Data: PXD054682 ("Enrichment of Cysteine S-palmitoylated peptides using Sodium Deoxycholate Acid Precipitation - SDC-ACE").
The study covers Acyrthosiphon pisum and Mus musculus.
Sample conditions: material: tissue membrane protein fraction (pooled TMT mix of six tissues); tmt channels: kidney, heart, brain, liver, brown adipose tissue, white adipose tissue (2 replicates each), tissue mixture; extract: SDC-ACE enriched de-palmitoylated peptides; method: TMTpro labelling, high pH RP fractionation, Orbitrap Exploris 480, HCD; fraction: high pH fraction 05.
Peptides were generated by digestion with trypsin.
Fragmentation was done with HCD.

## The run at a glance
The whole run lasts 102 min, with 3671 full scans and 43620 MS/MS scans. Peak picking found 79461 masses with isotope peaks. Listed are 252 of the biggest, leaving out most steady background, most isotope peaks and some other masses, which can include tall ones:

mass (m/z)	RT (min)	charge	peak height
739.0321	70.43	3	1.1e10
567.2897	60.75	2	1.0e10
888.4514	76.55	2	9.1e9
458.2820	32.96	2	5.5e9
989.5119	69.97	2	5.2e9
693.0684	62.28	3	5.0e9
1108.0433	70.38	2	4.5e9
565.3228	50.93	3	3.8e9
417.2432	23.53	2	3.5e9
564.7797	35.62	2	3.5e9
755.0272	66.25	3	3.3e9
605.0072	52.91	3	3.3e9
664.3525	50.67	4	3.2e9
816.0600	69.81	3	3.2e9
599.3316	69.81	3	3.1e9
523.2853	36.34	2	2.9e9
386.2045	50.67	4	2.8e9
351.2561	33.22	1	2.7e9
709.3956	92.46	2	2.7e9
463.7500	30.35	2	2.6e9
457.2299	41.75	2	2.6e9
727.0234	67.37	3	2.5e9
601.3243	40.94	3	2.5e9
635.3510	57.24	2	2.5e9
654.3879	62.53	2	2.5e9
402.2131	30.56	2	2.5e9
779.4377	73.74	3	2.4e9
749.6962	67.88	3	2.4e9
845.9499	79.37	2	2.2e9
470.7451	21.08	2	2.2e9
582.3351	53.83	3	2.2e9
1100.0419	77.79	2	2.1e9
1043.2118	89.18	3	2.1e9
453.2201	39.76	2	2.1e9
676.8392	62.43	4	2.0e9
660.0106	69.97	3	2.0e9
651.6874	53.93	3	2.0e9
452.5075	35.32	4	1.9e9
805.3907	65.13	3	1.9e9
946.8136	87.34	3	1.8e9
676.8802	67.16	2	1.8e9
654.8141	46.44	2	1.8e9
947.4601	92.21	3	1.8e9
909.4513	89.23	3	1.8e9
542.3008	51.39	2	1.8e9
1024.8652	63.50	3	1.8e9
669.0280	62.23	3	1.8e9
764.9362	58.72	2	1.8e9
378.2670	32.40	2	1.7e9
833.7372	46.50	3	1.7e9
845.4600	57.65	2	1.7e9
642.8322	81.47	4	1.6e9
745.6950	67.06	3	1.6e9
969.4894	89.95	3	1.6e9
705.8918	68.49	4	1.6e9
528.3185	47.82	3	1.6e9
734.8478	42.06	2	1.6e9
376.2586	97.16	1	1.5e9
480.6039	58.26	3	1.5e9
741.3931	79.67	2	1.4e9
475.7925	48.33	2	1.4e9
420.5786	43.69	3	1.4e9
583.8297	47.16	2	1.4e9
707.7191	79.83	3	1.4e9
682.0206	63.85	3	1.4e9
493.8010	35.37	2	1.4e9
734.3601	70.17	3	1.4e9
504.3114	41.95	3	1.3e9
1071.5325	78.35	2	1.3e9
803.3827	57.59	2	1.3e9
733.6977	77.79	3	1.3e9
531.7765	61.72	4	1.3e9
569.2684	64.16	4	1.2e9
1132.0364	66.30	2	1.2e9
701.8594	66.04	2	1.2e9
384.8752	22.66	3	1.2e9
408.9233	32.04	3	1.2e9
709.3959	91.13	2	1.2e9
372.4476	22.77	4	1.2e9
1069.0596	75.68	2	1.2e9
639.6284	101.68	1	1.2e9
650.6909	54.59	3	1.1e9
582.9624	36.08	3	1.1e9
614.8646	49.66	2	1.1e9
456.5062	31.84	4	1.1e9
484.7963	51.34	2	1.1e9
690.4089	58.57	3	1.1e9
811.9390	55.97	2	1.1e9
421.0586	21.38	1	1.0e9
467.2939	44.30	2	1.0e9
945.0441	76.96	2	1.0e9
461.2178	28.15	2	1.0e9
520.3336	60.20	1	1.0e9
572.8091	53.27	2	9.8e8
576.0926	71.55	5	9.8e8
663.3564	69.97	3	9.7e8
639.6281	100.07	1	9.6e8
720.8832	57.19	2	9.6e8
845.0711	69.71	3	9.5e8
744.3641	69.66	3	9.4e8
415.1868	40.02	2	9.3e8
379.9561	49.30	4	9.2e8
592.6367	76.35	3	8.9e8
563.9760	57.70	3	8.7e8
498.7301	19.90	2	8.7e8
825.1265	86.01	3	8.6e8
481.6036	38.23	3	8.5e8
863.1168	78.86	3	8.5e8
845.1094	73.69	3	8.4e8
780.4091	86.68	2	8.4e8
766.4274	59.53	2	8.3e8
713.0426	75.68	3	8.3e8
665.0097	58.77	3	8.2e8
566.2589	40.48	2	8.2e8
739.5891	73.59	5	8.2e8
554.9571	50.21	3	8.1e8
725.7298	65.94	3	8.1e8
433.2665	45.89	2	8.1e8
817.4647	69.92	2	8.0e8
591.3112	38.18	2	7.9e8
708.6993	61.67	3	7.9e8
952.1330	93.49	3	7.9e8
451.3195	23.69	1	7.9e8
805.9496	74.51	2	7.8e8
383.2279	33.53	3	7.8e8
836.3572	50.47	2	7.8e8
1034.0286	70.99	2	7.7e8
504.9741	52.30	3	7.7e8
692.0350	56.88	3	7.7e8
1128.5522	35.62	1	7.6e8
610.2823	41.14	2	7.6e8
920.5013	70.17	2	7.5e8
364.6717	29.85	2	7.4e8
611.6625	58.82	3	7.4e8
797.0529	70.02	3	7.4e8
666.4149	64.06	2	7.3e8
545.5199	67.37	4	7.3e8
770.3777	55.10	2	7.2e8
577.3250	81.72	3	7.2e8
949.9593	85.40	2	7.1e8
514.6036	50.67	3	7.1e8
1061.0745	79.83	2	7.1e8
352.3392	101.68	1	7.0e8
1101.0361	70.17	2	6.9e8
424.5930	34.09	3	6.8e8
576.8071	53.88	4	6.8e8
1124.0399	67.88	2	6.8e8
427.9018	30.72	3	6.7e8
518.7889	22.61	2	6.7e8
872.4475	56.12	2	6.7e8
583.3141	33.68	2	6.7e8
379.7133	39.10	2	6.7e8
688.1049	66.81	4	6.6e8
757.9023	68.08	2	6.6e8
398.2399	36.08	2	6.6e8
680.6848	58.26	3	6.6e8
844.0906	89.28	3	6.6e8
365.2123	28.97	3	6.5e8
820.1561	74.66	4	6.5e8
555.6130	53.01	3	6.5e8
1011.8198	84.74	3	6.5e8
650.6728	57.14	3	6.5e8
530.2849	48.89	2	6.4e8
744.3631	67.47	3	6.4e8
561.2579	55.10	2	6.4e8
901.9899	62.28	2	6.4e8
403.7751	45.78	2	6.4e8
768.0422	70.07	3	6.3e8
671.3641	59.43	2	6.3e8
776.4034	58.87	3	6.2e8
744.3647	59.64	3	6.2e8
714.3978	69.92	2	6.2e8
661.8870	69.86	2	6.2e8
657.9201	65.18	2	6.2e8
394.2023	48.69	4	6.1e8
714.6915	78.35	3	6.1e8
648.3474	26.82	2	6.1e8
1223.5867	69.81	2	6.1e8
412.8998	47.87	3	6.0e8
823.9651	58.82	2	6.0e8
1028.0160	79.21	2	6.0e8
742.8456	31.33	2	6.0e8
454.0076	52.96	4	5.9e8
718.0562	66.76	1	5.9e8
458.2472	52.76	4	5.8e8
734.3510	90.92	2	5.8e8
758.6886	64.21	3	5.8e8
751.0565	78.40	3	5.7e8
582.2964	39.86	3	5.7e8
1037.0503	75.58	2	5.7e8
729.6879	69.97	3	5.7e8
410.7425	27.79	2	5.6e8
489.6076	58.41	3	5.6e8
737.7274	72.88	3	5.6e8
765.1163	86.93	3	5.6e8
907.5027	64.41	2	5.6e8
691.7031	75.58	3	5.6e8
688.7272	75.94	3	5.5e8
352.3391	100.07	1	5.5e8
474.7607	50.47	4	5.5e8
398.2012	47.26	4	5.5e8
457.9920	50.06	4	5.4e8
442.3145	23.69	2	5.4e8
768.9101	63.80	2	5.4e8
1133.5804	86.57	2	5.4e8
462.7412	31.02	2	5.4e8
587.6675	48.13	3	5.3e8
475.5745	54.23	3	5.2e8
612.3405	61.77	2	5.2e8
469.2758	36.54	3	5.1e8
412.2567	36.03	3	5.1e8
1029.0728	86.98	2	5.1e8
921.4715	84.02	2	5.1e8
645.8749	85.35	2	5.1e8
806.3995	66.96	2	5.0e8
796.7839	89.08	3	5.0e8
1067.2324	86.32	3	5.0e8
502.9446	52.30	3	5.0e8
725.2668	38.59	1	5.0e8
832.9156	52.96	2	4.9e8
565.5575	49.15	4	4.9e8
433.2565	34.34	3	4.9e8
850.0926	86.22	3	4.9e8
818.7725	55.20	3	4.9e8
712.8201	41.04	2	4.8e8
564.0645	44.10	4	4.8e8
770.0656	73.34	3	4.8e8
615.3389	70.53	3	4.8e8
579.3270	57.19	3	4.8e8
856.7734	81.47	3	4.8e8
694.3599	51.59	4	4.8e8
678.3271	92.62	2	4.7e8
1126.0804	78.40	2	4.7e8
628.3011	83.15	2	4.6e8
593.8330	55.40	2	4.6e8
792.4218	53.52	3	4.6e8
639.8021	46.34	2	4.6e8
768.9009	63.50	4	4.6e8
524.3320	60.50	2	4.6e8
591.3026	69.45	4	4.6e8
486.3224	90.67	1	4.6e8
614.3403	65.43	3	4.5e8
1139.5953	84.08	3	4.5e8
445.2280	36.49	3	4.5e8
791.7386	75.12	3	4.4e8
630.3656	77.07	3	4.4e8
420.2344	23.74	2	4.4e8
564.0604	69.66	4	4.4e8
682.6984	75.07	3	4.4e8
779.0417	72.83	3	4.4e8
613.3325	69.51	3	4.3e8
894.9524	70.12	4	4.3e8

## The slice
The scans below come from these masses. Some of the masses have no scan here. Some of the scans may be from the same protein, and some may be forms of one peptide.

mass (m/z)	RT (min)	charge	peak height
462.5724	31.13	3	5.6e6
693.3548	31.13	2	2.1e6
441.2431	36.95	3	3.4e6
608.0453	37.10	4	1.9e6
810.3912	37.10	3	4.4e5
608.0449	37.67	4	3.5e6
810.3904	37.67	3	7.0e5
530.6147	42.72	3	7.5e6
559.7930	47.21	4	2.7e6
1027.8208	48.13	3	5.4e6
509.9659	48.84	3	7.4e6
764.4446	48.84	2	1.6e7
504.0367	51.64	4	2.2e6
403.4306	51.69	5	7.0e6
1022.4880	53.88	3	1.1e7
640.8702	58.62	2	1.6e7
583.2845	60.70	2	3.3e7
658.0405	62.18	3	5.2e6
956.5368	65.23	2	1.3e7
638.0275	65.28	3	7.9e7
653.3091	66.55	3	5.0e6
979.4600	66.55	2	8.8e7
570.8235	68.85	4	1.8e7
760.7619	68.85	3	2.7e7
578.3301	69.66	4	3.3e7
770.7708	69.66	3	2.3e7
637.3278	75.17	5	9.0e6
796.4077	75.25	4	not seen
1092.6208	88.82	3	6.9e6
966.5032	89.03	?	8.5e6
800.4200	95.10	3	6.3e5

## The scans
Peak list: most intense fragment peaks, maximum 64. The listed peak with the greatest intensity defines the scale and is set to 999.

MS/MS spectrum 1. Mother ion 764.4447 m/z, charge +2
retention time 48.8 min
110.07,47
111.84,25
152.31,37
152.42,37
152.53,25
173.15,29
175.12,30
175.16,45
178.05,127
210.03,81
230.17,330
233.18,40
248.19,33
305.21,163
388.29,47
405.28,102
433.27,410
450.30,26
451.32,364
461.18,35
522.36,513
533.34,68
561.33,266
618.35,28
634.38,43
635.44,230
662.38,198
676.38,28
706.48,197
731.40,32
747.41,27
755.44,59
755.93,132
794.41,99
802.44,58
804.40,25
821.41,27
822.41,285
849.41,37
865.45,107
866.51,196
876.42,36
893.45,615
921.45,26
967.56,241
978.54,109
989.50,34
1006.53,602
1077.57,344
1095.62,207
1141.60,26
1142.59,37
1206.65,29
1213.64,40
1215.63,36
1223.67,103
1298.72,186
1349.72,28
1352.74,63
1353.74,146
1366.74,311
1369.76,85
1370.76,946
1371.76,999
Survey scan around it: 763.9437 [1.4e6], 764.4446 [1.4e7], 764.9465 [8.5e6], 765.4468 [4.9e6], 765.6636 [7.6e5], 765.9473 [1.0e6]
Sequence: [TMTpro]-QQTC[Carbamidomethyl]AIAK[TMTpro]
Probability correct: 0.99
Not ruled out: n/a
Source protein: ABC-type organic anion transporter ABCA8B (Abca8b, Q8K440)
Assignments: 451.32 -> y1+, 522.36 -> y2+, 635.44 -> y3+, 706.48 -> y4+, 866.51 -> y5+, 967.56 -> y6+, 1095.62 -> y7+, 433.27 -> b1+, 561.33 -> b2+, 662.38 -> b3+, 822.41 -> b4+, 893.45 -> b5+, 1006.53 -> b6+, 1077.57 -> b7+, 804.40 -> b4-H2O+, 876.42 -> b5-NH3+, 989.50 -> b6-NH3+, 405.28 -> a1+, 533.34 -> a2+, 634.38 -> a3+, 794.41 -> a4+, 865.45 -> a5+, 978.54 -> a6+, 755.44 -> prec-H2O++, 755.93 -> prec-NH3++, 461.18 -> int(QTC[Carbamidomethyl]A), 305.21 -> tag ion

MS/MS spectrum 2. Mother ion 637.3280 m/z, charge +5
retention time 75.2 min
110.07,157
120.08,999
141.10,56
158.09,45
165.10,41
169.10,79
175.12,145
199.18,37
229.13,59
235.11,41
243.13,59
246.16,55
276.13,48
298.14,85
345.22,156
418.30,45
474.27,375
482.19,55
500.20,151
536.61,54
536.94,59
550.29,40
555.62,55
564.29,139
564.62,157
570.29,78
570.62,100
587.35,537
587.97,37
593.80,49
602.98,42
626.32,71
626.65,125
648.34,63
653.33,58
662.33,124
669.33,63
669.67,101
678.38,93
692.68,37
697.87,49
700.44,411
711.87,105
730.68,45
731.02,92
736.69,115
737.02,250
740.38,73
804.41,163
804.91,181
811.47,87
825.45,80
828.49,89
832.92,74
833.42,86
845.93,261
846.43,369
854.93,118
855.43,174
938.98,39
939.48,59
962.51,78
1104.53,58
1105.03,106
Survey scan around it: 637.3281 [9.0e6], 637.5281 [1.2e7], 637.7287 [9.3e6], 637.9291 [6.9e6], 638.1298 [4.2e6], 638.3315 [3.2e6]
Sequence: [TMTpro]-IMEFHHSHVGQTPAESDFQLLEVAR
Probability correct: 0.99
Not ruled out: n/a
Source protein: FERM, ARHGEF and pleckstrin domain-containing protein 1 (Farp1, F8VPU2)
Assignments: 175.12 -> y1+, 246.16 -> y2+, 345.22 -> y3+, 474.27 -> y4+, 587.35 -> y5+, 700.44 -> y6+, 828.49 -> y7+, 418.30 -> b1+, 678.38 -> b3+, 825.45 -> b4+, 962.51 -> b5+, 550.29 -> b6++, 593.80 -> b7++, 662.33 -> b8++, 711.87 -> b9++, 740.38 -> b10++, 804.41 -> b11++, 536.61 -> b11+++, 854.93 -> b12++, 570.29 -> b12+++, 938.98 -> b14++, 626.32 -> b14+++, 669.33 -> b15+++, 1104.53 -> b17++, 736.69 -> b17+++, 158.09 -> y1-NH3+, 229.13 -> y2-NH3+, 811.47 -> y7-NH3+, 653.33 -> b8-H2O++, 845.93 -> b12-H2O++, 141.10 -> int(PA-CO), 169.10 -> int(PA), 243.13 -> int(LE), 276.13 -> int(FQ), 298.14 -> int(PAE), 500.20 -> int(PAESD), 110.07 -> imm H, 120.08 -> imm F, 536.94 -> b11+++ iso1, 570.62 -> b12+++ iso1, 626.65 -> b14+++ iso1, 669.67 -> b15+++ iso1, 737.02 -> b17+++ iso1, 804.91 -> b11++ iso1, 846.43 -> b12-H2O++ iso1, 855.43 -> b12++ iso1, 939.48 -> b14++ iso1, 1105.03 -> b17++ iso1

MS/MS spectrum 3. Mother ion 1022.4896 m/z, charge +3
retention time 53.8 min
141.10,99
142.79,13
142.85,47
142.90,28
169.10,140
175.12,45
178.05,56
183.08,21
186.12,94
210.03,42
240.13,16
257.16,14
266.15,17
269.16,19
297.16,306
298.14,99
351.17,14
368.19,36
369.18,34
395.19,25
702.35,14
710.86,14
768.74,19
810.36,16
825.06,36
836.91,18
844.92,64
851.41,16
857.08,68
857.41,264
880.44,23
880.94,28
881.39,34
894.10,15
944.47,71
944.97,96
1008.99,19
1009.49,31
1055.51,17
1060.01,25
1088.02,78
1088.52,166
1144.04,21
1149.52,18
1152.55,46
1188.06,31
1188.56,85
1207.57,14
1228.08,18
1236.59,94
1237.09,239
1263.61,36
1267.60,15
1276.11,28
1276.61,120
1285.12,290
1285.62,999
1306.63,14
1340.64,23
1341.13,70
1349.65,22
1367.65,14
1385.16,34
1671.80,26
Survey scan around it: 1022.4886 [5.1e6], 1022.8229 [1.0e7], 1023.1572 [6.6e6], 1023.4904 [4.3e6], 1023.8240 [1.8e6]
Sequence: [Acetyl]-SAPAQPPAEGTEGAAPGGGPPGPPPNMTSNRR
Probability correct: 0.90
Not ruled out: n/a
Source protein: Vesicle-associated membrane protein 1 (Vamp1, Q62442)
Assignments: 175.12 -> y1+, 710.86 -> y13++, 844.92 -> y17++, 880.44 -> y18++, 944.47 -> y20++, 1008.99 -> y21++, 1088.02 -> y23++, 1152.55 -> y24++, 1188.06 -> y25++, 1236.59 -> y26++, 1285.12 -> y27++, 298.14 -> b3+, 369.18 -> b4+, 1055.51 -> y9-NH3+, 1306.63 -> y12-NH3+, 702.35 -> y13-NH3++, 1671.80 -> y17-NH3+, 1144.04 -> y24-NH3++, 1228.08 -> y26-NH3++, 1276.11 -> y27-H2O++, 1276.61 -> y27-NH3++, 1340.64 -> y28-NH3++, 183.08 -> b2-H2O+, 351.17 -> b4-H2O+, 240.13 -> int(APA), 266.15 -> int(PPA), 297.16 -> int(PAQ), 368.19 -> int(APAQ), 395.19 -> int(PPAE), 880.94 -> y18++ iso1, 944.97 -> y20++ iso1, 1009.49 -> y21++ iso1, 1088.52 -> y23++ iso1, 1188.56 -> y25++ iso1, 1237.09 -> y26++ iso1, 1341.13 -> y28-NH3++ iso1

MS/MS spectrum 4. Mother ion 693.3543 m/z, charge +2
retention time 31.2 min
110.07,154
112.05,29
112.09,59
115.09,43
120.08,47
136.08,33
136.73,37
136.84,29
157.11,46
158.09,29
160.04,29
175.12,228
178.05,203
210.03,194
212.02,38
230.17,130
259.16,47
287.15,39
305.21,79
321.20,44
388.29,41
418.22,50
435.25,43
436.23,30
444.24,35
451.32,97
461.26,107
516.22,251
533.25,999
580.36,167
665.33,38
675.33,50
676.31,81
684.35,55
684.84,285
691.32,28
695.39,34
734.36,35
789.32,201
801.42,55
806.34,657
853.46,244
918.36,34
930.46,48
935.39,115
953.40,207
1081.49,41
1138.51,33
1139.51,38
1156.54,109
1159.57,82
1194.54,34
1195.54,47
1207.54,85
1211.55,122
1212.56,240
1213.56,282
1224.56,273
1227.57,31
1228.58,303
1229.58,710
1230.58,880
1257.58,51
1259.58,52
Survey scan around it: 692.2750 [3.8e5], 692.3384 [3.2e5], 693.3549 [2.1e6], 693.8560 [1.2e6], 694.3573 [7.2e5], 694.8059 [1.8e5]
Sequence: RFNDGTDEK[TMTpro]
Probability correct: 0.99
Not ruled out: n/a
Source protein: ATP synthase F(1) complex subunit alpha, mitochondrial (Atp5f1a, Q03265)
Assignments: 451.32 -> y1+, 580.36 -> y2+, 695.39 -> y3+, 853.46 -> y5+, 418.22 -> b3+, 533.25 -> b4+, 691.32 -> b6+, 806.34 -> b7+, 935.39 -> b8+, 287.15 -> b2-NH3+, 516.22 -> b4-NH3+, 789.32 -> b7-NH3+, 918.36 -> b8-NH3+, 684.35 -> prec-H2O++, 684.84 -> prec-NH3++, 112.09 -> imm R-NH3, 120.08 -> imm F, 305.21 -> tag ion

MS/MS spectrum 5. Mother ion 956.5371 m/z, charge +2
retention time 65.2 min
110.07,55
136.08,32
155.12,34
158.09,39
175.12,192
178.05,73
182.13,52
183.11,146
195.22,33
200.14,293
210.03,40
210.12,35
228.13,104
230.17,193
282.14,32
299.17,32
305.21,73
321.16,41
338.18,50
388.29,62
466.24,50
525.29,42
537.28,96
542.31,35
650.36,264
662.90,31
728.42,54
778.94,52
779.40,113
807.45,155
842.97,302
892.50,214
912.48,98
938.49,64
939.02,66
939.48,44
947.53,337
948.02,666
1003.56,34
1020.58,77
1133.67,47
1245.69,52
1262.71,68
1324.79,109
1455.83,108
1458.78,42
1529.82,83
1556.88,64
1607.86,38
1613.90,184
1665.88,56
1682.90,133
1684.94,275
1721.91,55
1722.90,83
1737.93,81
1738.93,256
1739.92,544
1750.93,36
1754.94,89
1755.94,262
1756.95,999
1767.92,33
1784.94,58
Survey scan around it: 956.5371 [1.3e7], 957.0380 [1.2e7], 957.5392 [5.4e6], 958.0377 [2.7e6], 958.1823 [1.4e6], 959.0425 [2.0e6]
Sequence: QVAGTMK[TMTpro]LELAQYR
Probability correct: 0.99
Not ruled out: n/a
Source protein: ATP synthase F(1) complex subunit alpha, mitochondrial (Atp5f1a, Q03265)
Assignments: 175.12 -> y1+, 338.18 -> y2+, 466.24 -> y3+, 537.28 -> y4+, 650.36 -> y5+, 779.40 -> y6+, 892.50 -> y7+, 1324.79 -> y8+, 662.90 -> y8++, 1455.83 -> y9+, 728.42 -> y9++, 1556.88 -> y10+, 778.94 -> y10++, 1613.90 -> y11+, 807.45 -> y11++, 1684.94 -> y12+, 842.97 -> y12++, 228.13 -> b2+, 299.17 -> b3+, 1020.58 -> b7+, 1133.67 -> b8+, 1262.71 -> b9+, 158.09 -> y1-NH3+, 321.16 -> y2-NH3+, 210.12 -> b2-H2O+, 282.14 -> b3-NH3+, 1003.56 -> b7-NH3+, 1245.69 -> b9-NH3+, 200.14 -> a2+, 947.53 -> prec-H2O++, 948.02 -> prec-NH3++, 136.08 -> imm Y, 305.21 -> tag ion

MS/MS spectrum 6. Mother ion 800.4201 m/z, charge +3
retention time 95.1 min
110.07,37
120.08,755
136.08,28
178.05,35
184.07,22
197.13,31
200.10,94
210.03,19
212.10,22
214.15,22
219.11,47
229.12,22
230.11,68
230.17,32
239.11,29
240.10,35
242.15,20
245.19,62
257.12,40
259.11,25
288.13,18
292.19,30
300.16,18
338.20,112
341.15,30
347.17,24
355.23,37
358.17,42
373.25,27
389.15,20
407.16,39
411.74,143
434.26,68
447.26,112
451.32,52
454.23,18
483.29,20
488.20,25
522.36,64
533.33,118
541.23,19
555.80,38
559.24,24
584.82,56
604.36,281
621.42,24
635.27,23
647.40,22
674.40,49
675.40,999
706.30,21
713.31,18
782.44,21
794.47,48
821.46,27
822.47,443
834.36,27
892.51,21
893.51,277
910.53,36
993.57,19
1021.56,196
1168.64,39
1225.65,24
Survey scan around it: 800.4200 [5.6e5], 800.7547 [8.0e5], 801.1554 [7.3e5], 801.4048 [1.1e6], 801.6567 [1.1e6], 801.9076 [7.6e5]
Sequence: [TMTpro]-EVAAFAQFGSDLDAATQQLL
Probability correct: 0.99
Not ruled out: n/a
Source protein: ATP synthase F(1) complex subunit alpha, mitochondrial (Atp5f1a, Q03265)
Assignments: 245.19 -> y2+, 373.25 -> y3+, 434.26 -> b1+, 533.33 -> b2+, 604.36 -> b3+, 675.40 -> b4+, 822.47 -> b5+, 893.51 -> b6+, 1021.56 -> b7+, 1168.64 -> b8+, 1225.65 -> b9+, 355.23 -> y3-H2O+, 483.29 -> y4-H2O+, 647.40 -> a4+, 794.47 -> a5+, 993.57 -> a7+, 200.10 -> int(AQ), 212.10 -> int(TQ-H2O), 214.15 -> int(QL-CO), 219.11 -> int(AF), 229.12 -> int(DL), 230.11 -> int(TQ), 242.15 -> int(QL), 257.12 -> int(QQ), 300.16 -> int(LDA), 347.17 -> int(FAQ), 358.17 -> int(TQQ), 407.16 -> int(FGSD), 120.08 -> imm F

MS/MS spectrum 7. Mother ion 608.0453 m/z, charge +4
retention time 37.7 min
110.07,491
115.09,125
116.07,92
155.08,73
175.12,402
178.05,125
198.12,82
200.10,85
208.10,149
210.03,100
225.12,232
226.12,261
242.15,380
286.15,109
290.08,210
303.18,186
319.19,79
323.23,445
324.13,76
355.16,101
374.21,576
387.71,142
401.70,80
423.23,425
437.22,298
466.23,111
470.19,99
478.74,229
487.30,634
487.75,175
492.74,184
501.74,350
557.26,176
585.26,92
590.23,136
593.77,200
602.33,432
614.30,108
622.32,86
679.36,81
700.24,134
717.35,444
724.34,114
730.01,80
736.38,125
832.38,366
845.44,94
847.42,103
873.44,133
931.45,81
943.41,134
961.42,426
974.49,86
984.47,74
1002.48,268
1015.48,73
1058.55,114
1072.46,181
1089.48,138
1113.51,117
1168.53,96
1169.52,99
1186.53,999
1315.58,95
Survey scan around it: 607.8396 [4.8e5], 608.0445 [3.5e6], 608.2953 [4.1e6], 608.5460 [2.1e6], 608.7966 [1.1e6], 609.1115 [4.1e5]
Sequence: [TMTpro]-LQASSEGHEPQEDDDLAQR
Probability correct: 0.99
Not ruled out: n/a
Source protein: Small ribosomal subunit protein mS23 (Mrps23, Q8VE22)
Assignments: 175.12 -> y1+, 303.18 -> y2+, 374.21 -> y3+, 487.30 -> y4+, 602.33 -> y5+, 717.35 -> y6+, 832.38 -> y7+, 961.42 -> y8+, 1089.48 -> y9+, 1186.53 -> y10+, 593.77 -> y10++, 1315.58 -> y11+, 622.32 -> b9++, 286.15 -> y2-NH3+, 943.41 -> y8-H2O+, 1072.46 -> y9-NH3+, 1168.53 -> y10-H2O+, 585.26 -> y10-NH3++, 198.12 -> int(PQ-CO), 200.10 -> int(QA), 226.12 -> int(PQ), 324.13 -> int(EGH), 355.16 -> int(EPQ), 470.19 -> int(PQED), 700.24 -> int(PQEDDD), 110.07 -> imm H, 1169.52 -> y10-H2O+ iso1

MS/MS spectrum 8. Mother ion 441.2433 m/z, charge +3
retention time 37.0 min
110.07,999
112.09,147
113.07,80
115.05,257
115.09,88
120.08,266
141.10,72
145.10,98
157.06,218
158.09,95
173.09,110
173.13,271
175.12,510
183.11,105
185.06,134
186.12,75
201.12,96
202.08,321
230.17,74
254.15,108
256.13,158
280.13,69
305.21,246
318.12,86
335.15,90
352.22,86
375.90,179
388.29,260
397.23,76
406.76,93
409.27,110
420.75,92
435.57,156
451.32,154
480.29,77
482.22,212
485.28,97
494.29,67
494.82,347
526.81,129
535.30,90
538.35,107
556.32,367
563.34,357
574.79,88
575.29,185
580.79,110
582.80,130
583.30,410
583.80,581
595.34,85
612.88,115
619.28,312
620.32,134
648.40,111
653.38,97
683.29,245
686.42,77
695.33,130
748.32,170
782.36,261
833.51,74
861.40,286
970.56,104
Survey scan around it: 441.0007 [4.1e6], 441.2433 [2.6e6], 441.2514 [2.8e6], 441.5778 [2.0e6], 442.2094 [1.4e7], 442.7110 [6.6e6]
Sequence: [TMTpro]-RLEHFC[Carbamidomethyl]R
Probability correct: 0.99
Not ruled out: n/a
Source protein: FERM, ARHGEF and pleckstrin domain-containing protein 1 (Farp1, F8VPU2)
Assignments: 175.12 -> y1+, 335.15 -> y2+, 482.22 -> y3+, 619.28 -> y4+, 748.32 -> y5+, 861.40 -> y6+, 352.22 -> b3++, 420.75 -> b4++, 494.29 -> b5++, 158.09 -> y1-NH3+, 318.12 -> y2-NH3+, 686.42 -> b3-NH3+, 485.28 -> b5-H2O++, 435.57 -> prec-NH3+++, 110.07 -> imm H, 112.09 -> imm R-NH3, 120.08 -> imm F, 305.21 -> tag ion

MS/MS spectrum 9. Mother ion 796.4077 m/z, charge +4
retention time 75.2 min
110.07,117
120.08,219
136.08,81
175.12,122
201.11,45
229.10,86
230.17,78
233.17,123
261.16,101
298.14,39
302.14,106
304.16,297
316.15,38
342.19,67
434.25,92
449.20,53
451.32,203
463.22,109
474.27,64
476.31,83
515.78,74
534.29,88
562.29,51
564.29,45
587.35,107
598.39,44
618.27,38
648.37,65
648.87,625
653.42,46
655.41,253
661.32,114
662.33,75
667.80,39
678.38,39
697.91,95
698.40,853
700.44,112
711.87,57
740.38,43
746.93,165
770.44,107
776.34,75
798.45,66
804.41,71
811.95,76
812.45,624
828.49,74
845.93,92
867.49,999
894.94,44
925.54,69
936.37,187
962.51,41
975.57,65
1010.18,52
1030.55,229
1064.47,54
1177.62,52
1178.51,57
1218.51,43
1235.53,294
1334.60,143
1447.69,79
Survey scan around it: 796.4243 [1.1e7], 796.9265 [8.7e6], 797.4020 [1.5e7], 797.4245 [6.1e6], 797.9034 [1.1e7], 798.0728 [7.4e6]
Same neutral mass as scan 2, at another charge and at about the same time. Shared peaks include that scan's b9++, b10++, b11++, y1+, y4+, y5+, y6+ and y7+.
Sequence: [TMTpro]-IMEFHHSHVGQTPAESDFQLLEVAR
Probability correct: 0.99
Not ruled out: n/a
Source protein: FERM, ARHGEF and pleckstrin domain-containing protein 1 (Farp1, F8VPU2)
Assignments: 175.12 -> y1+, 474.27 -> y4+, 587.35 -> y5+, 700.44 -> y6+, 828.49 -> y7+, 975.57 -> y8+, 1177.62 -> y10+, 678.38 -> b3+, 962.51 -> b5+, 662.33 -> b8++, 711.87 -> b9++, 740.38 -> b10++, 804.41 -> b11++, 845.93 -> b12-H2O++, 110.07 -> imm H, 120.08 -> imm F

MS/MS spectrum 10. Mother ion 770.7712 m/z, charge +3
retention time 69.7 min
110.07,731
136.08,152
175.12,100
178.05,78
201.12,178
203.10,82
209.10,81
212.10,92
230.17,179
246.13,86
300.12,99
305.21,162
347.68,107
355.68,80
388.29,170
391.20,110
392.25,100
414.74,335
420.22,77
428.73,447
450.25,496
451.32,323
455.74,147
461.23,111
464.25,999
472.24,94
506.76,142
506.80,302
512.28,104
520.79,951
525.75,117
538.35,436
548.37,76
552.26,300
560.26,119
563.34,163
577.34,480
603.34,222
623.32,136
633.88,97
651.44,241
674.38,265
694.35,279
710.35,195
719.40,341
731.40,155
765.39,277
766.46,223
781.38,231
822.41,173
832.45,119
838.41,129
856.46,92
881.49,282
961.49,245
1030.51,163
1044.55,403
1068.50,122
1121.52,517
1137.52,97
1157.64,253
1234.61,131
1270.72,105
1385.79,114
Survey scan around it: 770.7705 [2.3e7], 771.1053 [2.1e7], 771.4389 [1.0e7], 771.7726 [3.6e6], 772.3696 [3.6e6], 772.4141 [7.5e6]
Sequence: DNGK[TMTpro]HALIIYDDLSK[TMTpro]
Probability correct: 0.99
Not ruled out: n/a
Source protein: ATP synthase F(1) complex subunit alpha, mitochondrial (Atp5f1a, Q03265)
Assignments: 451.32 -> y1+, 538.35 -> y2+, 651.44 -> y3+, 766.46 -> y4+, 881.49 -> y5+, 1044.55 -> y6+, 1157.64 -> y7+, 1270.72 -> y8+, 719.40 -> b4+, 856.46 -> b5+, 428.73 -> b5++, 464.25 -> b6++, 520.79 -> b7++, 577.34 -> b8++, 633.88 -> b9++, 420.22 -> b5-NH3++, 455.74 -> b6-NH3++, 512.28 -> b7-NH3++, 201.12 -> int(LS), 209.10 -> int(HA), 110.07 -> imm H, 136.08 -> imm Y, 305.21 -> tag ion

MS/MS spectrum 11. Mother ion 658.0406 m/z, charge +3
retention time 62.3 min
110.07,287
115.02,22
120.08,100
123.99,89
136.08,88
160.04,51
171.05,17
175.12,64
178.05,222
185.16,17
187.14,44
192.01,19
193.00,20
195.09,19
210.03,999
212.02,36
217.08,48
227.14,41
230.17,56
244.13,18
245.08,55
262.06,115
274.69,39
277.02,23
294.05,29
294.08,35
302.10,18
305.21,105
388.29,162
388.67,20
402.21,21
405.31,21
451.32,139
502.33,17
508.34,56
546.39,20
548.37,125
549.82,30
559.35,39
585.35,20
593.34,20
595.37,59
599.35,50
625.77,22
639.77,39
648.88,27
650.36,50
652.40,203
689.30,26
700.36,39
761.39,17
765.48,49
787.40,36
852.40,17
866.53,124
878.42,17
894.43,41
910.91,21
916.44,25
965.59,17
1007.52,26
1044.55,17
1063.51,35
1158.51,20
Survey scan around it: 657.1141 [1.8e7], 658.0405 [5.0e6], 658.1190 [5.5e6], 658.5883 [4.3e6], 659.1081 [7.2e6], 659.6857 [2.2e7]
Sequence: DEGC[Carbamidomethyl]K[TMTpro]LVTIGSGK[TMTpro]
Probability correct: 0.99
Not ruled out: n/a
Source protein: Glutamate receptor ionotropic, NMDA 2B (Grin2b, Q01097) (or a close relative)
Assignments: 451.32 -> y1+, 508.34 -> y2+, 595.37 -> y3+, 652.40 -> y4+, 765.48 -> y5+, 866.53 -> y6+, 965.59 -> y7+, 245.08 -> b2+, 302.10 -> b3+, 894.43 -> b5+, 1007.52 -> b6+, 761.39 -> b12++, 217.08 -> a2+, 305.21 -> tag ion

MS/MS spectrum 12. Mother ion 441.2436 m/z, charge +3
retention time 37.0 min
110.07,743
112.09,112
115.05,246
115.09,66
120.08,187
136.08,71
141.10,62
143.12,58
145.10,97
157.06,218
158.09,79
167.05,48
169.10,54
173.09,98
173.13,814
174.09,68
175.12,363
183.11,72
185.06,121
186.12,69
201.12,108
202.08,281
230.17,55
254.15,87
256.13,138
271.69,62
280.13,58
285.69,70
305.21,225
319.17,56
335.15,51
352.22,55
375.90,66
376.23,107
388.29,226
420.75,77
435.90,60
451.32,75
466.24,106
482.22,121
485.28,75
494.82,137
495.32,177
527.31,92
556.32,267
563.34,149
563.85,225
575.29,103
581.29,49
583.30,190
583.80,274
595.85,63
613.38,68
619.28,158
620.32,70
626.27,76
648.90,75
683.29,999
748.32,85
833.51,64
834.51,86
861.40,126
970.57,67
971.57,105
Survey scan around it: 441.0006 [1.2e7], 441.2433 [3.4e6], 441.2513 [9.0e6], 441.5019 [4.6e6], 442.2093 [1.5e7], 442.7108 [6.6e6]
Same precursor as scan 8 and at about the same time. Shared peaks include that scan's b3++, b4++, y1+, y2+, y3+, y4+, y5+ and y6+.
Sequence: [TMTpro]-RLEHFC[Carbamidomethyl]R
Probability correct: 0.99
Not ruled out: n/a
Source protein: FERM, ARHGEF and pleckstrin domain-containing protein 1 (Farp1, F8VPU2)
Assignments: 175.12 -> y1+, 335.15 -> y2+, 482.22 -> y3+, 619.28 -> y4+, 748.32 -> y5+, 861.40 -> y6+, 352.22 -> b3++, 420.75 -> b4++, 158.09 -> y1-NH3+, 485.28 -> b5-H2O++, 110.07 -> imm H, 112.09 -> imm R-NH3, 120.08 -> imm F, 305.21 -> tag ion

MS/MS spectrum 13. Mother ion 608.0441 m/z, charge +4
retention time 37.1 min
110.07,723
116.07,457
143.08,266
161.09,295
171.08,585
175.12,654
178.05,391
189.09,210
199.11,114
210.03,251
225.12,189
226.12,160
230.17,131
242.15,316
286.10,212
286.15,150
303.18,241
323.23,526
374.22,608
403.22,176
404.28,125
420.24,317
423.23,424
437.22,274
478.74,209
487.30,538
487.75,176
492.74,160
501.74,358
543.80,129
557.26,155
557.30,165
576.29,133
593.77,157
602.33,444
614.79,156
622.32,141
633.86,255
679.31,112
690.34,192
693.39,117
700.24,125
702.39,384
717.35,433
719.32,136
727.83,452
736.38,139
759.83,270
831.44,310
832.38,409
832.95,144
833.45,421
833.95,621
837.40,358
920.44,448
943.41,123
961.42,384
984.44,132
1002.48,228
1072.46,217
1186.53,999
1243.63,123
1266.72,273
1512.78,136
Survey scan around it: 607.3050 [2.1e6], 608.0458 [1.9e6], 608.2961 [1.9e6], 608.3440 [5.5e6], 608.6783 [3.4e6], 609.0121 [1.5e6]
The same precursor as scan 7. Shared peaks include that scan's y3+, y4+, y5+, y6+, y7+, y8+, y10+ and y10++.
Sequence: [TMTpro]-LQASSEGHEPQEDDDLAQR
Probability correct: 0.99
Not ruled out: n/a
Source protein: Small ribosomal subunit protein mS23 (Mrps23, Q8VE22)
Assignments: 175.12 -> y1+, 303.18 -> y2+, 374.22 -> y3+, 487.30 -> y4+, 602.33 -> y5+, 717.35 -> y6+, 832.38 -> y7+, 961.42 -> y8+, 1186.53 -> y10+, 593.77 -> y10++, 1243.63 -> b9+, 622.32 -> b9++, 286.15 -> y2-NH3+, 943.41 -> y8-H2O+, 1072.46 -> y9-NH3+, 700.24 -> int(PQEDDD), 110.07 -> imm H

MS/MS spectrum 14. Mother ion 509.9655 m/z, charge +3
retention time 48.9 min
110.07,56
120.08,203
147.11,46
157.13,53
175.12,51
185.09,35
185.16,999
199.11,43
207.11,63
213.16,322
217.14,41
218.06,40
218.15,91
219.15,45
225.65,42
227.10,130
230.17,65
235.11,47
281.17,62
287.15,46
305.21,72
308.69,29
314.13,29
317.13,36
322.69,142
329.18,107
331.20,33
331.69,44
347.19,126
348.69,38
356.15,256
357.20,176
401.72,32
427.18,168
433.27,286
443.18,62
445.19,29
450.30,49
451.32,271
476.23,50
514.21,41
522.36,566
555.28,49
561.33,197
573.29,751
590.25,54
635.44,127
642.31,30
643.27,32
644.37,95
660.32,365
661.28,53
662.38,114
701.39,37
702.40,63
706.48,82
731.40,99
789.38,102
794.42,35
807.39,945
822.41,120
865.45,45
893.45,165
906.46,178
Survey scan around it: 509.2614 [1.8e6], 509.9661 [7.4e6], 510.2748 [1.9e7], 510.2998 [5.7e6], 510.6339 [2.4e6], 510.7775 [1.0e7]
Same neutral mass as scan 1, in a different charge state and at about the same time. Recurring here: scan 1's b2+, b3+, b4+, b5+, y1+, y2+, y3+ and y4+.
Sequence: [TMTpro]-QQTC[Carbamidomethyl]AIAK[TMTpro]
Probability correct: 0.99
Not ruled out: n/a
Source protein: ABC-type organic anion transporter ABCA8B (Abca8b, Q8K440)
Assignments: 451.32 -> y1+, 522.36 -> y2+, 635.44 -> y3+, 706.48 -> y4+, 433.27 -> b1+, 561.33 -> b2+, 662.38 -> b3+, 822.41 -> b4+, 893.45 -> b5+, 644.37 -> b3-H2O+, 794.42 -> a4+, 865.45 -> a5+, 305.21 -> tag ion

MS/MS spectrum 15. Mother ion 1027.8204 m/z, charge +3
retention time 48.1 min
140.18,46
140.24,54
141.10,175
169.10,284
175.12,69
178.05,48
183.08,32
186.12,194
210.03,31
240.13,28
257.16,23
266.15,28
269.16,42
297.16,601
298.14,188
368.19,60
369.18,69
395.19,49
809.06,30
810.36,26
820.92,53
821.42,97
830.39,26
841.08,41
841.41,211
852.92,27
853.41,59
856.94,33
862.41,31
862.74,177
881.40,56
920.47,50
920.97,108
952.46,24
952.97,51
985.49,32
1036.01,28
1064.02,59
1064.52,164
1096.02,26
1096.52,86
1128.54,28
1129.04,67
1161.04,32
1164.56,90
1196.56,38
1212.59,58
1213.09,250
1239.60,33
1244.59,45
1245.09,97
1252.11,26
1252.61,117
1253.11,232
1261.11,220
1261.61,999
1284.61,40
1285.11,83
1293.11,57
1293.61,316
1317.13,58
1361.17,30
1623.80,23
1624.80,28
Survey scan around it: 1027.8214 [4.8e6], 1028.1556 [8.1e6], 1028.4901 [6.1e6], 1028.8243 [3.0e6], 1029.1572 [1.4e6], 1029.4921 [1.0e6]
Against scan 3, this peptide measures about 15.99 Da heavier. The peaks in common include scan 3's b3+, b4+ and y1+. Moved by the same mass, divided by the ion's charge: that scan's y17++ to 852.92, y20++ to 952.46, y23++ to 1096.02, y26++ to 1244.59, y27++ to 1293.11.
Sequence: [Acetyl]-SAPAQPPAEGTEGAAPGGGPPGPPPNM[Oxidation]TSNRR
Probability correct: 0.85
Not ruled out: n/a
Source protein: Vesicle-associated membrane protein 1 (Vamp1, Q62442)
Assignments: 175.12 -> y1+, 852.92 -> y17++, 952.46 -> y20++, 1096.02 -> y23++, 1244.59 -> y26++, 1293.11 -> y27++, 298.14 -> b3+, 369.18 -> b4+, 820.92 -> y17-CH4SO++, 920.47 -> y20-CH4SO++, 1064.02 -> y23-CH4SO++, 1212.59 -> y26-CH4SO++, 1261.11 -> y27-CH4SO++, 1284.61 -> y27-NH3++, 183.08 -> b2-H2O+, 821.42 -> y17-CH4SO++ iso1, 920.97 -> y20-CH4SO++ iso1, 952.97 -> y20++ iso1, 1245.09 -> y26++ iso1, 1285.11 -> y27-NH3++ iso1

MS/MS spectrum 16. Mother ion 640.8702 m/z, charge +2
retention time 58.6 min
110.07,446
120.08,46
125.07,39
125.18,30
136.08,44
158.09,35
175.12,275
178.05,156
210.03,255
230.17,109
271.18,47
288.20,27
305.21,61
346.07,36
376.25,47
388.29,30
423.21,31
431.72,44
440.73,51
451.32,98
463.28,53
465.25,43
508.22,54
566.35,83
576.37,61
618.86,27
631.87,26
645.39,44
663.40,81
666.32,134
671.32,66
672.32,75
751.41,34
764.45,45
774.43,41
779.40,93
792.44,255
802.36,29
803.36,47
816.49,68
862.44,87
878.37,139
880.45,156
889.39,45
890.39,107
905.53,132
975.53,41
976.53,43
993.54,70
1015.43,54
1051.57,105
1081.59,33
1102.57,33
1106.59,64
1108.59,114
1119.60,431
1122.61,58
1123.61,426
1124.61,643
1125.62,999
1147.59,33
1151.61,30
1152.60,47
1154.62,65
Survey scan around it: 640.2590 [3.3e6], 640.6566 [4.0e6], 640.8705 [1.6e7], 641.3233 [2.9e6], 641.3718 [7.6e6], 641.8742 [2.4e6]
Sequence: [TMTpro]-C[Carbamidomethyl]SNITIIR
Probability correct: 0.99
Not ruled out: n/a
Source protein: Uridine phosphorylase 1 (Upp1, P52624)
Assignments: 175.12 -> y1+, 288.20 -> y2+, 816.49 -> y7+, 465.25 -> b1+, 666.32 -> b3+, 779.40 -> b4+, 880.45 -> b5+, 993.54 -> b6+, 158.09 -> y1-NH3+, 271.18 -> y2-NH3+, 862.44 -> b5-H2O+, 975.53 -> b6-H2O+, 751.41 -> a4+, 631.87 -> prec-H2O++, 305.21 -> tag ion, 976.53 -> b6-H2O+ iso1

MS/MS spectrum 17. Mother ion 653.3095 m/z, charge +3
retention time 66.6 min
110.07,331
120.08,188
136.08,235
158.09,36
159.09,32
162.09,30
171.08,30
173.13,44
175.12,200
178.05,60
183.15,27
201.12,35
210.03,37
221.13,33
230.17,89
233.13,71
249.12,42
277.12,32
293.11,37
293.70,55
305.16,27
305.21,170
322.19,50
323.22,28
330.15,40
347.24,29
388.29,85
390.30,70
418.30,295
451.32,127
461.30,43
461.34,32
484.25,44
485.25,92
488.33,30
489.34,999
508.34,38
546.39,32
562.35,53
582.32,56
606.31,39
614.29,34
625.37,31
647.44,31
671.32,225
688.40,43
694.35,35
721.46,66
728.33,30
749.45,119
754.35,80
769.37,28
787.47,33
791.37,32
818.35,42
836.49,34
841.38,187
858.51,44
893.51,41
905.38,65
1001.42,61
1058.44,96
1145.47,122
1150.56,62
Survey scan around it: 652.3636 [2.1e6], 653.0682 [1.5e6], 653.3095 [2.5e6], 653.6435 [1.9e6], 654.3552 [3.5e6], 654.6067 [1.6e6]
Sequence: [TMTpro]-LAPYSGC[Carbamidomethyl]SM[Oxidation]GEYFR
Probability correct: 0.99
Not ruled out: n/a
Source protein: ATP synthase F(1) complex subunit alpha, mitochondrial (Atp5f1a, Q03265)
Assignments: 175.12 -> y1+, 322.19 -> y2+, 485.25 -> y3+, 614.29 -> y4+, 671.32 -> y5+, 818.35 -> y6+, 905.38 -> y7+, 418.30 -> b1+, 489.34 -> b2+, 749.45 -> b4+, 836.49 -> b5+, 893.51 -> b6+, 158.09 -> y1-NH3+, 305.16 -> y2-NH3+, 754.35 -> y6-CH4SO+, 841.38 -> y7-CH4SO+, 1001.42 -> y8-CH4SO+, 1058.44 -> y9-CH4SO+, 1145.47 -> y10-CH4SO+, 390.30 -> a1+, 461.34 -> a2+, 721.46 -> a4+, 293.11 -> int(EY), 120.08 -> imm F, 136.08 -> imm Y, 305.21 -> tag ion

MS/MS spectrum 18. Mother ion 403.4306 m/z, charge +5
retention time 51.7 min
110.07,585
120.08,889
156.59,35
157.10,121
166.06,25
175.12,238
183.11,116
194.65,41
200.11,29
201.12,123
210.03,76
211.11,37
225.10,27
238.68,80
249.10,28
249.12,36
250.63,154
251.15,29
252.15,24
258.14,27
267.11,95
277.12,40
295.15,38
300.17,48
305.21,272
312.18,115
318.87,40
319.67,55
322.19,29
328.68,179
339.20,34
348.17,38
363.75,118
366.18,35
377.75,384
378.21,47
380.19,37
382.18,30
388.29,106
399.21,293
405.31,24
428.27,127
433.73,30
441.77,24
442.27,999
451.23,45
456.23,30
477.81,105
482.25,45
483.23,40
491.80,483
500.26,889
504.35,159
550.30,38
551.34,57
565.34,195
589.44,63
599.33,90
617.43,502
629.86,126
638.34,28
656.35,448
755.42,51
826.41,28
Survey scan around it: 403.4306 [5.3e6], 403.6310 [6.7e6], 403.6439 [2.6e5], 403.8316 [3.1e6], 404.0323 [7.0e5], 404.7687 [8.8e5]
Sequence: K[TMTpro]AIHEVFEVGVTSHR
Probability correct: 0.90
Not ruled out: [TMTpro]-KAIHEVFEVGVTSHR (confidence 0.05)
The fragments leave the site open.
Source protein: Ras-related GTP-binding protein C (Rragc, Q99K70)
Assignments, assuming the first: 175.12 -> y1+, 312.18 -> y2+, 156.59 -> y2++, 399.21 -> y3+, 200.11 -> y3++, 500.26 -> y4+, 250.63 -> y4++, 599.33 -> y5+, 300.17 -> y5++, 656.35 -> y6+, 328.68 -> y6++, 755.42 -> y7+, 378.21 -> y7++, 504.35 -> b2+, 617.43 -> b3+, 377.75 -> b4++, 442.27 -> b5++, 491.80 -> b6++, 565.34 -> b7++, 629.86 -> b8++, 295.15 -> y2-NH3+, 382.18 -> y3-NH3+, 482.25 -> y4-H2O+, 483.23 -> y4-NH3+, 638.34 -> y6-H2O+, 319.67 -> y6-H2O++, 433.73 -> y8-H2O++, 405.31 -> a1+, 589.44 -> a3+, 157.10 -> int(VG), 183.11 -> int(VT-H2O), 201.12 -> int(VT), 225.10 -> int(SH), 249.10 -> int(HE-H2O), 249.12 -> int(FE-CO), 251.15 -> int(IH), 258.14 -> int(GVT), 267.11 -> int(HE), 277.12 -> int(FE), 322.19 -> int(AIH), 348.17 -> int(HEV-H2O), 366.18 -> int(HEV), 380.19 -> int(IHE), 451.23 -> int(AIHE), 110.07 -> imm H, 120.08 -> imm F, 305.21 -> tag ion

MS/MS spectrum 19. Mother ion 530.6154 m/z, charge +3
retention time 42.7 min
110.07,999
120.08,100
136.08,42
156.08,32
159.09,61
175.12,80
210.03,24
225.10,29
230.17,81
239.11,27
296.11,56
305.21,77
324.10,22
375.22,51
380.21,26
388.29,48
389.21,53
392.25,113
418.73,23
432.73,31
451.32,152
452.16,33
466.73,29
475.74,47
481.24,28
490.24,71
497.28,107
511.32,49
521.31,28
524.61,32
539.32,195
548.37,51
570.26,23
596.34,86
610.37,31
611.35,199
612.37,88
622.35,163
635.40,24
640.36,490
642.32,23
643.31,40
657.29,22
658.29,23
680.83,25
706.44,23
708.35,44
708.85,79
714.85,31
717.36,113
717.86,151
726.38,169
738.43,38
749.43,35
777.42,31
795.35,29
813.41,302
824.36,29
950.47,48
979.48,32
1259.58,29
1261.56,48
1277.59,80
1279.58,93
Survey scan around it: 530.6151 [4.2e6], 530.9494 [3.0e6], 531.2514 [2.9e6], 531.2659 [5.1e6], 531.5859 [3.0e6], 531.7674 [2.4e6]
Sequence: [TMTpro]-SFTHSDC[Carbamidomethyl]K[TMTpro]
Probability correct: 0.99
Not ruled out: n/a
Source protein: Glutamate receptor ionotropic, NMDA 2B (Grin2b, Q01097)
Assignments: 451.32 -> y1+, 611.35 -> y2+, 726.38 -> y3+, 813.41 -> y4+, 950.47 -> y5+, 475.74 -> y5++, 392.25 -> b1+, 539.32 -> b2+, 640.36 -> b3+, 777.42 -> b4+, 389.21 -> b4++, 432.73 -> b5++, 979.48 -> b6+, 490.24 -> b6++, 570.26 -> b7++, 466.73 -> y5-H2O++, 521.31 -> b2-H2O+, 622.35 -> b3-H2O+, 380.21 -> b4-H2O++, 481.24 -> b6-H2O++, 511.32 -> a2+, 612.37 -> a3+, 749.43 -> a4+, 524.61 -> prec-H2O+++, 225.10 -> int(HS), 239.11 -> int(TH), 110.07 -> imm H, 120.08 -> imm F, 305.21 -> tag ion

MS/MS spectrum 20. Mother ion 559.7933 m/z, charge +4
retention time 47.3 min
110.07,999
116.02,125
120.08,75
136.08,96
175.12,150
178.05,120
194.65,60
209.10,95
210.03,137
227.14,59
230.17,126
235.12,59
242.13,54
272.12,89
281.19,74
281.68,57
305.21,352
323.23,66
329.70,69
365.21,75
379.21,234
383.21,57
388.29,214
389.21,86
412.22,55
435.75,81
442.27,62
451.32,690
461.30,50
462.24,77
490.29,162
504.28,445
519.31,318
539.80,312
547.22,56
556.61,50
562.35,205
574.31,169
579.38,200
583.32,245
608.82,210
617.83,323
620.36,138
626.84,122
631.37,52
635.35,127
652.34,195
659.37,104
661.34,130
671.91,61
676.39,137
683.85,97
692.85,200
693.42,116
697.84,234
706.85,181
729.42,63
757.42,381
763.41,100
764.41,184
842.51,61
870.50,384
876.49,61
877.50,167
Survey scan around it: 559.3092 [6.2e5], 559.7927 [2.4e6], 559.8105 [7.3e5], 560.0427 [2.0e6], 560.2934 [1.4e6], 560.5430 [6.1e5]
Sequence: [TMTpro]-VDTHIHASSC[Carbamidomethyl]MNQK[TMTpro]
Probability correct: 0.99
Not ruled out: n/a
Source protein: AMP deaminase 2 (Ampd2, Q9DBT5)
Assignments: 451.32 -> y1+, 579.38 -> y2+, 693.42 -> y3+, 519.31 -> b2+, 620.36 -> b3+, 757.42 -> b4+, 379.21 -> b4++, 870.50 -> b5+, 435.75 -> b5++, 504.28 -> b6++, 539.80 -> b7++, 583.32 -> b8++, 389.21 -> b8+++, 626.84 -> b9++, 706.85 -> b10++, 562.35 -> y2-NH3+, 281.68 -> y2-NH3++, 676.39 -> y3-NH3+, 574.31 -> b8-H2O++, 617.83 -> b9-H2O++, 697.84 -> b10-H2O++, 729.42 -> a4+, 842.51 -> a5+, 209.10 -> int(HA), 110.07 -> imm H, 305.21 -> tag ion

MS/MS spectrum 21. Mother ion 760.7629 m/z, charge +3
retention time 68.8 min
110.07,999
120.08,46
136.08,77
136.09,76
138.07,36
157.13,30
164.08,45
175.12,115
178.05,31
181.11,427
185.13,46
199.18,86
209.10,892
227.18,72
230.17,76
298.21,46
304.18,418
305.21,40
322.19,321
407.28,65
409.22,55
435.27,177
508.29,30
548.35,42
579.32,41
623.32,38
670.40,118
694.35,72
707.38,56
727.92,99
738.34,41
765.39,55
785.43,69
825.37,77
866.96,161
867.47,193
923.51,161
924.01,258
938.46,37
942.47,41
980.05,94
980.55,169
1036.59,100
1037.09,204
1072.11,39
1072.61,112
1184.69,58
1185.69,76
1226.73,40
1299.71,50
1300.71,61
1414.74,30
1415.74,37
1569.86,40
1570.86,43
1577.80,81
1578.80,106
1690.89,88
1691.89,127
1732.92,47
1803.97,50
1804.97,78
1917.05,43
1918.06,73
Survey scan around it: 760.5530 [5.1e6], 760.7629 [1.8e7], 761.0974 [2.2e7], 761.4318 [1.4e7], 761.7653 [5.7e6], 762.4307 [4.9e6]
Sequence: HALIIYDDLSK[TMTpro]QAVAYR
Probability correct: 0.99
Not ruled out: n/a
Source protein: ATP synthase F(1) complex subunit alpha, mitochondrial (Atp5f1a, Q03265)
Assignments: 175.12 -> y1+, 409.22 -> y3+, 508.29 -> y4+, 579.32 -> y5+, 707.38 -> y6+, 1226.73 -> y8+, 670.40 -> y9++, 727.92 -> y10++, 1569.86 -> y11+, 785.43 -> y11++, 1732.92 -> y12+, 866.96 -> y12++, 923.51 -> y13++, 980.05 -> y14++, 1036.59 -> y15++, 1072.11 -> y16++, 209.10 -> b2+, 322.19 -> b3+, 435.27 -> b4+, 548.35 -> b5+, 304.18 -> b3-H2O+, 181.11 -> a2+, 407.28 -> a4+, 157.13 -> int(AL-CO), 185.13 -> int(AL), 199.18 -> int(LI-CO), 227.18 -> int(LI), 298.21 -> int(ALI), 110.07 -> imm H, 136.08 -> imm Y, 305.21 -> tag ion, 867.47 -> y12++ iso1, 924.01 -> y13++ iso1, 980.55 -> y14++ iso1, 1037.09 -> y15++ iso1, 1570.86 -> y11+ iso1

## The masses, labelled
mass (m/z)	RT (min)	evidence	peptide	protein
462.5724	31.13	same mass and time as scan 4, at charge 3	RFNDGTDEK[TMTpro]	Atp5f1a
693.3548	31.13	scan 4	RFNDGTDEK[TMTpro]	Atp5f1a
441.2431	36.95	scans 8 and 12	[TMTpro]-RLEHFC[Carbamidomethyl]R	Farp1
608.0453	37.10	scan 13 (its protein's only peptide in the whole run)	[TMTpro]-LQASSEGHEPQEDDDLAQR	Mrps23 (rests on one peptide)
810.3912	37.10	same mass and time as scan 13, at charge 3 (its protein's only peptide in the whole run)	[TMTpro]-LQASSEGHEPQEDDDLAQR	Mrps23 (rests on one peptide)
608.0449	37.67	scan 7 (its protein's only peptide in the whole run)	[TMTpro]-LQASSEGHEPQEDDDLAQR	Mrps23 (rests on one peptide)
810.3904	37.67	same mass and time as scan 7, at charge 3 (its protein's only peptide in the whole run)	[TMTpro]-LQASSEGHEPQEDDDLAQR	Mrps23 (rests on one peptide)
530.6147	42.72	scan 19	[TMTpro]-SFTHSDC[Carbamidomethyl]K[TMTpro]	Grin2b
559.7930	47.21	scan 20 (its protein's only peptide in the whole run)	[TMTpro]-VDTHIHASSC[Carbamidomethyl]MNQK[TMTpro]	Ampd2 (rests on one peptide)
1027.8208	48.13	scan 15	[Acetyl]-SAPAQPPAEGTEGAAPGGGPPGPPPNM[Oxidation]TSNRR	Vamp1
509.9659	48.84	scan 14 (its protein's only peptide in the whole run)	[TMTpro]-QQTC[Carbamidomethyl]AIAK[TMTpro]	Abca8b (rests on one peptide)
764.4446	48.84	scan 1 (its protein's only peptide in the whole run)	[TMTpro]-QQTC[Carbamidomethyl]AIAK[TMTpro]	Abca8b (rests on one peptide)
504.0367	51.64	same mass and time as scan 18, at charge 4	K[TMTpro]AIHEVFEVGVTSHR (site uncertain)	Rragc
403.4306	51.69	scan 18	K[TMTpro]AIHEVFEVGVTSHR (site uncertain)	Rragc
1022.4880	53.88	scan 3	[Acetyl]-SAPAQPPAEGTEGAAPGGGPPGPPPNMTSNRR	Vamp1
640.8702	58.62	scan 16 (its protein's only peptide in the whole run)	[TMTpro]-C[Carbamidomethyl]SNITIIR	Upp1 (rests on one peptide)
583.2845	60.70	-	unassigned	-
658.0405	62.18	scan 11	DEGC[Carbamidomethyl]K[TMTpro]LVTIGSGK[TMTpro]	Grin2b (or a close relative)
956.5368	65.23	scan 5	QVAGTMK[TMTpro]LELAQYR	Atp5f1a
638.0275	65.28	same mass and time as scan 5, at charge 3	QVAGTMK[TMTpro]LELAQYR	Atp5f1a
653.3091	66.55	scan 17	[TMTpro]-LAPYSGC[Carbamidomethyl]SM[Oxidation]GEYFR	Atp5f1a
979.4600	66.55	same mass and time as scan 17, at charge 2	[TMTpro]-LAPYSGC[Carbamidomethyl]SM[Oxidation]GEYFR	Atp5f1a
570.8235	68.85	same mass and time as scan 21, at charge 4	HALIIYDDLSK[TMTpro]QAVAYR	Atp5f1a
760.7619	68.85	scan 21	HALIIYDDLSK[TMTpro]QAVAYR	Atp5f1a
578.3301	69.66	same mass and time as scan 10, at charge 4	DNGK[TMTpro]HALIIYDDLSK[TMTpro]	Atp5f1a
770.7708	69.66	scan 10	DNGK[TMTpro]HALIIYDDLSK[TMTpro]	Atp5f1a
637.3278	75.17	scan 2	[TMTpro]-IMEFHHSHVGQTPAESDFQLLEVAR	Farp1
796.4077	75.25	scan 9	[TMTpro]-IMEFHHSHVGQTPAESDFQLLEVAR	Farp1
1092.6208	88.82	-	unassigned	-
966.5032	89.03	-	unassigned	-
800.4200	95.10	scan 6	[TMTpro]-EVAAFAQFGSDLDAATQQLL	Atp5f1a

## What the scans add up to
- Scans 2, 8, 9 and 12: 2 peptides of FERM, ARHGEF and pleckstrin domain-containing protein 1 (Farp1, F8VPU2). These scans cover residues 196-220 and 663-669 of its 1048 residues.
- Scans 4, 5, 6, 10, 17 and 21: 6 peptides of ATP synthase F(1) complex subunit alpha, mitochondrial (Atp5f1a, Q03265). These scans cover residues 231-239, 288-322 and 428-461 of its 553 residues.
- Scans 11 and 19: 2 peptides of Glutamate receptor ionotropic, NMDA 2B (Grin2b, Q01097). These scans cover residues 743-755 and 940-947 of its 1482 residues. 1 of the peptides could also come from a close relative.